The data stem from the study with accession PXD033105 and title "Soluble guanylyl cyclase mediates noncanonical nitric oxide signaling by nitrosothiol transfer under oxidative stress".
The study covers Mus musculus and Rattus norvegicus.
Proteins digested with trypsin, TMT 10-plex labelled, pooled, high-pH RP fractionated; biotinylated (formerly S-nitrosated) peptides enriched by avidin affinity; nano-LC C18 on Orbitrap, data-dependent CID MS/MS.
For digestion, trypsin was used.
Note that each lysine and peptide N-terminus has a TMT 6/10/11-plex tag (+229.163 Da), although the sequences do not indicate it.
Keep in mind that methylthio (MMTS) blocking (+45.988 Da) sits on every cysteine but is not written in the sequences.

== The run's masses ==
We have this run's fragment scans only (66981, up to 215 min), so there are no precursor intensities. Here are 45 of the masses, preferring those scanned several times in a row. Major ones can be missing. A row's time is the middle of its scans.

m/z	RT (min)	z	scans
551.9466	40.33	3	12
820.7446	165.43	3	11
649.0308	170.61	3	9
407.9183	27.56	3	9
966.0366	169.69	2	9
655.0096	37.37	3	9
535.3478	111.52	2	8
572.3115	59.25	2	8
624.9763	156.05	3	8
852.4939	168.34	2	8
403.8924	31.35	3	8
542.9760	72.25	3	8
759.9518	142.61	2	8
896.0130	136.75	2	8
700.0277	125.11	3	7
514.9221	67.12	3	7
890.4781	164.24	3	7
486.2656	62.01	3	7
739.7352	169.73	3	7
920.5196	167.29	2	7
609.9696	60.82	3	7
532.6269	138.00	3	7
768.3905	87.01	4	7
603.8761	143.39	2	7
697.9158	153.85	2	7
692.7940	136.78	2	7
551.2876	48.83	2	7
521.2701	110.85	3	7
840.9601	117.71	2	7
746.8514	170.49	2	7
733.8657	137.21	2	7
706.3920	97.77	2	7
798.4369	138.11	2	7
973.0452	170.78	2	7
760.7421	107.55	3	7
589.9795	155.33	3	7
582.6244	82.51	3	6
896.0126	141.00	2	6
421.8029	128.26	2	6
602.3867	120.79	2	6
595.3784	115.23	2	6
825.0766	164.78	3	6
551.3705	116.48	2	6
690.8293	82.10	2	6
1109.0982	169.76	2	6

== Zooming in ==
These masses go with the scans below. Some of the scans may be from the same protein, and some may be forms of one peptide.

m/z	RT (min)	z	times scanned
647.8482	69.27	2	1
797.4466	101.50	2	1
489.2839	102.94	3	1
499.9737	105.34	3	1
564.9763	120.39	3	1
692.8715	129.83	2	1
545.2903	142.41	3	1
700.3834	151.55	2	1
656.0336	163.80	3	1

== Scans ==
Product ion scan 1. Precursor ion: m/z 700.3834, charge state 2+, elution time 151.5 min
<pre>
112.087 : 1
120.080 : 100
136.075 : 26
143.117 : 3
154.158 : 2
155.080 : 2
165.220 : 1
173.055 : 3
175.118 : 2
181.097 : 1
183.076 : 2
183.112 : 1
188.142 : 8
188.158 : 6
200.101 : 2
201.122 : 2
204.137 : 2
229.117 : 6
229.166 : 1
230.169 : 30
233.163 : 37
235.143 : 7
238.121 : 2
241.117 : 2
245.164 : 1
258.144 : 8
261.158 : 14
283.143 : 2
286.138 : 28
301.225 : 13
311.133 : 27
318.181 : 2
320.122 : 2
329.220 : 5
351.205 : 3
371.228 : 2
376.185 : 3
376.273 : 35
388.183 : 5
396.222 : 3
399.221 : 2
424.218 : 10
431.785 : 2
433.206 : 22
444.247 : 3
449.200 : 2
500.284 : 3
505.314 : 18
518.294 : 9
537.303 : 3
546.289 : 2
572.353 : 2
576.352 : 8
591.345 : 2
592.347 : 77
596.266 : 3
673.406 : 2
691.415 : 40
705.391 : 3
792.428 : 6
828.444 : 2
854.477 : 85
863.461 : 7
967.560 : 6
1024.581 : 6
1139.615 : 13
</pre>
Peaks accounted for: nothing assigned
Proposed peptide: no confident match

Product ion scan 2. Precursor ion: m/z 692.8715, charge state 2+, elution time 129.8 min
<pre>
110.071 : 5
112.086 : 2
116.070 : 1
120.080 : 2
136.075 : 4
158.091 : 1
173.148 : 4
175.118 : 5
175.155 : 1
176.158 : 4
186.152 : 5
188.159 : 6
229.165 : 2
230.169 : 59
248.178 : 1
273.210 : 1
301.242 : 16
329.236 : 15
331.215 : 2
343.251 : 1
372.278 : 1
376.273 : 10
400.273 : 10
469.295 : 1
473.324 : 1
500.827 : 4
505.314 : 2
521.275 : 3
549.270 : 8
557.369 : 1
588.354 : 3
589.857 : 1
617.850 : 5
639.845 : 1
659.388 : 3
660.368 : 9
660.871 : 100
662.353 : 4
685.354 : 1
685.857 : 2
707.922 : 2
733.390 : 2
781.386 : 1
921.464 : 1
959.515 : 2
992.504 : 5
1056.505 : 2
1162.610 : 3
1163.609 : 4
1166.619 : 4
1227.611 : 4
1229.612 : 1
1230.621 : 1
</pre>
Peaks accounted for:
  376.273 y1 +K
  505.314 y2 +E
  1056.505 y7
  329.236 b1 +V
  400.273 b2 +A
  549.270 b3 +C
  662.353 b4 +I
  733.390 b5 +A
  588.354 y3-CH4SO
  659.388 y4-CH4SO
  921.464 y6-CH4SO
  992.504 y7-CH4SO
  301.242 a1
  372.278 a2
  521.275 a3
  660.871 precursor-CH4SO++
  230.169 whole tag
Proposed peptide: VACIAM(ox)EK (near certain, 99%)

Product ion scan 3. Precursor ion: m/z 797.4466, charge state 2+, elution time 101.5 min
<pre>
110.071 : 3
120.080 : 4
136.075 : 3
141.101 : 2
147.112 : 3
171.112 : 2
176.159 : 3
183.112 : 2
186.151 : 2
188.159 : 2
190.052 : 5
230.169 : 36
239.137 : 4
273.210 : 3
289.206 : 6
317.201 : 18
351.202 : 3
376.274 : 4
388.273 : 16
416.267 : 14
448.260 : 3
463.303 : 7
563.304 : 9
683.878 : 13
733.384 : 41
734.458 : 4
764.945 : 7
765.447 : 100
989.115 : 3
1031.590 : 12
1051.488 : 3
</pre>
Peaks accounted for:
  376.274 y1 +K
  463.303 y2 +S
  734.458 y5 +GTL
  1031.590 y8 +PAE
  317.201 b1 +S
  416.267 b2 +V
  563.304 b3 +M(ox)
  289.206 a1
  388.273 a2
  765.447 precursor-CH4SO++
  230.169 whole tag
Proposed peptide: SVM(ox)PAEGTLSK (near certain, 99%)

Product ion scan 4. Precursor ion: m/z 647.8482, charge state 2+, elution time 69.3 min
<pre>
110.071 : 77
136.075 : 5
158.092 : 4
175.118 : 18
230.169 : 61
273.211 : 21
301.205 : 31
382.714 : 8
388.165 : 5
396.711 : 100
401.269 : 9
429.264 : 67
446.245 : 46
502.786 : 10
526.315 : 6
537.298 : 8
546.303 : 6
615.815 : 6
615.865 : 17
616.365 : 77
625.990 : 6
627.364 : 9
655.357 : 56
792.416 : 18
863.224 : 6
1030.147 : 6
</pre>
Peaks accounted for: nothing assigned
Proposed peptide: unknown

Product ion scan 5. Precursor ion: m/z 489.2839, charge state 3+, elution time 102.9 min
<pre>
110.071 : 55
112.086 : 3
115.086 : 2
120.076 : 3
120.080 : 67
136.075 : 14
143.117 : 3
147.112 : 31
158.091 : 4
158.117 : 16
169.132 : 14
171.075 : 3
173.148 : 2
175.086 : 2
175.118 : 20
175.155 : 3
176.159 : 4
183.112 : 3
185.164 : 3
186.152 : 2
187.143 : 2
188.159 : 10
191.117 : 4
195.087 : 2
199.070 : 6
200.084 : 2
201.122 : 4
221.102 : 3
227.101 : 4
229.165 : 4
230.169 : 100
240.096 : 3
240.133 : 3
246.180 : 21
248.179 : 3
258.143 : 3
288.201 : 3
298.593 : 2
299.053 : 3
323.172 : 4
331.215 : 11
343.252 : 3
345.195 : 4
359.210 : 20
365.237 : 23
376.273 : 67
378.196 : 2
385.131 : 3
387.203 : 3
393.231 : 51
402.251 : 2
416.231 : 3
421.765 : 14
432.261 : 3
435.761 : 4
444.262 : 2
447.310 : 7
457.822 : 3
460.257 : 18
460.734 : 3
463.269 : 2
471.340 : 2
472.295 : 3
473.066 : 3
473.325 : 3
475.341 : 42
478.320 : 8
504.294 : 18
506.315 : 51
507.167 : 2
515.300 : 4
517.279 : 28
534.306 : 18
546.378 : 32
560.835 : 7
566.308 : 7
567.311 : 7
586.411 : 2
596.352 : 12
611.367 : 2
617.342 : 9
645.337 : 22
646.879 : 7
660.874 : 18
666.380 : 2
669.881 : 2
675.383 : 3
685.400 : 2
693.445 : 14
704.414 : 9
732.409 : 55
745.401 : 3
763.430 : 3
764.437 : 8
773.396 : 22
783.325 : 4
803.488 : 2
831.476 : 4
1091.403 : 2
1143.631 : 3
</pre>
Peaks accounted for:
  376.273 y1 +K
  475.341 y2 +V
  546.378 y3 +A
  693.445 y4 +F
  359.210 b1 +E
  460.257 b2 +T
  517.279 b3 +G
  645.337 b4 +Q
  773.396 b5 +Q
  331.215 a1
  432.261 a2
  617.342 a4
  745.401 a5
  120.080 F immonium
  230.169 whole tag
Proposed peptide: ETGQQFAVK (near certain, 99%)

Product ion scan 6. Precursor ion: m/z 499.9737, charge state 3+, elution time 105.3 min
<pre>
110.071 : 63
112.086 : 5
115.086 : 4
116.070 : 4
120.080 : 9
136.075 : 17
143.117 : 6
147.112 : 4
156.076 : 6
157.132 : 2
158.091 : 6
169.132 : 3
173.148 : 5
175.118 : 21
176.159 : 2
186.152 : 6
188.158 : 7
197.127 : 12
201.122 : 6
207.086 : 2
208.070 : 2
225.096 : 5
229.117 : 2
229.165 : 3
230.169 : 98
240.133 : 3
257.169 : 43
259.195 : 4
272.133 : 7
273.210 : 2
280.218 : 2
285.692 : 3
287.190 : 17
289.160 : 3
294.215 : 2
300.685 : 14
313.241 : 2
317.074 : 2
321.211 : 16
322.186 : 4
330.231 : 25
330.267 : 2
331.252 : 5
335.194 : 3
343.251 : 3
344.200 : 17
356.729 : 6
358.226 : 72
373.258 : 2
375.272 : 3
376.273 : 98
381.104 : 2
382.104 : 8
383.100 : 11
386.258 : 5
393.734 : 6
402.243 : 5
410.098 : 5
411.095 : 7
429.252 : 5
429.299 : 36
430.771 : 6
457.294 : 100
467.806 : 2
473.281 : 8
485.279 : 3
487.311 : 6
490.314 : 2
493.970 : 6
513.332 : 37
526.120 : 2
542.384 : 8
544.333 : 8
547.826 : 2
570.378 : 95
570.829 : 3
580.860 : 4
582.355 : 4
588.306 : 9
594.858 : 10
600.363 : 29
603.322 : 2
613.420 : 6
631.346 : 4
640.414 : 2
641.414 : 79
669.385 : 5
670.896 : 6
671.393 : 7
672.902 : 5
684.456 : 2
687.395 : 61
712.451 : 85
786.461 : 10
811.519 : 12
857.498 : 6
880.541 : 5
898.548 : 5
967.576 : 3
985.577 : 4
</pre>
Peaks accounted for:
  376.273 y1 +K
  513.332 y2 +H
  257.169 y2++
  600.363 y3 +S
  300.685 y3++
  687.395 y4 +S
  344.200 y4++
  786.461 y5 +V
  393.734 y5++
  857.498 y6 +A
  429.252 y6++
  287.190 b1 +G
  358.226 b2 +A
  457.294 b3 +V
  570.378 b4 +L
  641.414 b5 +A
  712.451 b6 +A
  811.519 b7 +V
  898.548 b8 +S
  985.577 b9 +S
  582.355 y3-H2O
  669.385 y4-H2O
  335.194 y4-H2O++
  880.541 b8-H2O
  967.576 b9-H2O
  259.195 a1
  330.231 a2
  429.299 a3
  542.384 a4
  613.420 a5
  684.456 a6
  493.970 precursor-H2O+++
  207.086 int(SH-H2O)
  225.096 int(SH)
  110.071 H immonium
  230.169 whole tag
Proposed peptide: GAVLAAVSSHK (near certain, 99%)

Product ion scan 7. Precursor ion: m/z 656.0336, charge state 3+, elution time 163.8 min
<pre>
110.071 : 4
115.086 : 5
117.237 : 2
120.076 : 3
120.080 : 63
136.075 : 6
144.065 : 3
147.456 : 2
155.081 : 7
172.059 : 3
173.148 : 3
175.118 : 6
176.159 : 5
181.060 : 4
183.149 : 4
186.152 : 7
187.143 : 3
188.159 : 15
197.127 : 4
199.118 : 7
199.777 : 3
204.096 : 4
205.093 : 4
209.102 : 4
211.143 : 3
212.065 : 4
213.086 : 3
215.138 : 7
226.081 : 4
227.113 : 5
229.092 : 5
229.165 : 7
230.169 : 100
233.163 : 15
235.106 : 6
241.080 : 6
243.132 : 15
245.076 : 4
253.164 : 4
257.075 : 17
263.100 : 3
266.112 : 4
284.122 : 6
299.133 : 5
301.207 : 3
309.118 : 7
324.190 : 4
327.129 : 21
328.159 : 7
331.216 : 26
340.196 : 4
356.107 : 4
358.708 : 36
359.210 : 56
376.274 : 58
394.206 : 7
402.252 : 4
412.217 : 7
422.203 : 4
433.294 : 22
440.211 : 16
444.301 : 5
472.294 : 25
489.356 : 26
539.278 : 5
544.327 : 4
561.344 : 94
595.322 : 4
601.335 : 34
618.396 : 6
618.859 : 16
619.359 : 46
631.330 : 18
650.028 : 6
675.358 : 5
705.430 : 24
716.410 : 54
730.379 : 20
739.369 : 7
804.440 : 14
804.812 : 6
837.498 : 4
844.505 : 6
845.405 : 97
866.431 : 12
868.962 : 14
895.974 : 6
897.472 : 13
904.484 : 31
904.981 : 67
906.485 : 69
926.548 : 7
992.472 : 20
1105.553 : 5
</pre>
Peaks accounted for:
  376.274 y1 +K
  489.356 y2 +L
  618.396 y3 +E
  705.430 y4 +S
  561.344 y7++ +FIR
  618.859 y8++ +D
  804.440 y11++ +LEE
  359.210 b1 +E
  472.294 b2 +L
  601.335 b3 +E
  730.379 b4 +E
  845.405 b5 +D
  992.472 b6 +F
  1105.553 b7 +I
  631.330 b8++ +R
  739.369 b10++ +SE
  844.505 y5-NH3
  331.216 a1
  444.301 a2
  650.028 precursor-H2O+++
  215.138 int(LE-CO)
  235.106 int(DF-CO)
  243.132 int(LE)
  245.076 int(ED)
  263.100 int(DF)
  120.080 F immonium
  230.169 whole tag
Proposed peptide: ELEEDFIRSELK (near certain, 99%)

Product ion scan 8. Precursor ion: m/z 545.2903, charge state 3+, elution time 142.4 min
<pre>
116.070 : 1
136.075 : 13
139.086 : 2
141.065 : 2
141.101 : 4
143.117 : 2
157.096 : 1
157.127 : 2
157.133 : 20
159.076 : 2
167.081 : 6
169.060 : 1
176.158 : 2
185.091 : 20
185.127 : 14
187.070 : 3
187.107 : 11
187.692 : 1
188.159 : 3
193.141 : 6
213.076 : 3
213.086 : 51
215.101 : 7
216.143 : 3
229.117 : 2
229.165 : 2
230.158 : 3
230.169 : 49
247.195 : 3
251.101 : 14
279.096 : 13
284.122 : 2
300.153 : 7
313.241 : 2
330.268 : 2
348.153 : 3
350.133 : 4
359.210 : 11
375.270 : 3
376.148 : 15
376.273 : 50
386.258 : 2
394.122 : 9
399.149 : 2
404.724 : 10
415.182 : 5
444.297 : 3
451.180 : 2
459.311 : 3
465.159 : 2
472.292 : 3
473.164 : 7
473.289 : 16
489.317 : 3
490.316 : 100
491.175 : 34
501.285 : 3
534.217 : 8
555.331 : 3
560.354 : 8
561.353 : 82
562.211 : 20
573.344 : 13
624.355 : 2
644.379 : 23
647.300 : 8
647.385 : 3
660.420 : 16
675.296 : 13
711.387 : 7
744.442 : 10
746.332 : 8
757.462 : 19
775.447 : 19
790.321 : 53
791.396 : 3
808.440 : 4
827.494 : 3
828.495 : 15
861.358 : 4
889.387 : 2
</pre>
Peaks accounted for: nothing assigned
Proposed peptide: no confident match
Part of the spectrum fits: EITALAPSTM(ox)K (3+, m/z 545.98): y1 376.273, b3 573.344, y3 624.355, b4 644.379, y4 711.387, b5 757.462, y5 808.440

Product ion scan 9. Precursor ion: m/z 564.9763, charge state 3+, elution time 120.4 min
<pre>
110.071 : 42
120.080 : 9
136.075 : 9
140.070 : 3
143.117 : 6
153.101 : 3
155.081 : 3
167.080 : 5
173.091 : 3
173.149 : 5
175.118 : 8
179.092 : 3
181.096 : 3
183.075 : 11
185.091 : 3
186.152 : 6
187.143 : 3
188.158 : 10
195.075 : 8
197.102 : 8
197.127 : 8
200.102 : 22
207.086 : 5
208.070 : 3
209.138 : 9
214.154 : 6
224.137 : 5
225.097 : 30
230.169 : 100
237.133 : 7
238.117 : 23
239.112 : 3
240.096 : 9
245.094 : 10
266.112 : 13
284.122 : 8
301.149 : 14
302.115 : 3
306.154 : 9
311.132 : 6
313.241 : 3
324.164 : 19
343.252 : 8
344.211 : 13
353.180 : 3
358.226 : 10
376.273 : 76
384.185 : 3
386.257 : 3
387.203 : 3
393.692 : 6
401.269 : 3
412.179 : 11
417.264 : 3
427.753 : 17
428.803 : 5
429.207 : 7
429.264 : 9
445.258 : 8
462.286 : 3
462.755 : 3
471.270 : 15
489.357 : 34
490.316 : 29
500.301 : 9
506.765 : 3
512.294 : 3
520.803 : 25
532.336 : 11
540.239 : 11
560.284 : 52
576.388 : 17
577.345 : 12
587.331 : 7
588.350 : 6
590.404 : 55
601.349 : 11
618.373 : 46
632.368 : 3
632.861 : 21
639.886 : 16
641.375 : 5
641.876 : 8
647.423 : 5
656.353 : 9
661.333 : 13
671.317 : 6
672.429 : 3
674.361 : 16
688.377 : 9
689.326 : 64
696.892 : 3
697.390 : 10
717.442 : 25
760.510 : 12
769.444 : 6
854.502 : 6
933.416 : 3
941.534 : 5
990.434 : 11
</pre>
Peaks accounted for:
  376.273 y1 +K
  489.357 y2 +L
  590.404 y3 +T
  760.510 y5 +GI
  344.211 b1 +N
  445.258 b2 +T
  560.284 b3 +D
  689.326 b4 +E
  933.416 b6 +PM(ox)
  990.434 b7 +G
  671.317 b4-H2O
  417.264 a2
  661.333 a4
  302.115 int(PM(ox)G)
  230.169 whole tag
Proposed peptide: NTDEPM(ox)GITLK (near certain, 99%)

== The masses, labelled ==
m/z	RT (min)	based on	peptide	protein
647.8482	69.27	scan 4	unknown	-
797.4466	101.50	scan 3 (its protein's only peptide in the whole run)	SVM(ox)PAEGTLSK	Rbm34 (rests on one peptide)
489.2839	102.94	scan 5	ETGQQFAVK	Cask
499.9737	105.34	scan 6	GAVLAAVSSHK	Cask
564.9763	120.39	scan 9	NTDEPM(ox)GITLK	Cask
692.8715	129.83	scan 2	VACIAM(ox)EK	Cask
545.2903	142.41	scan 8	unknown	-
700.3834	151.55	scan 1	unknown	-
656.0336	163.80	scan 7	ELEEDFIRSELK	Cotl1

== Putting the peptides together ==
- Scans 2, 5, 6 and 9: 4 peptides of Peripheral plasma membrane protein CASK (Cask, Q62915, Rattus norvegicus). These scans cover residues 33-41, 306-316, 496-506 and 670-677 of its 909 residues.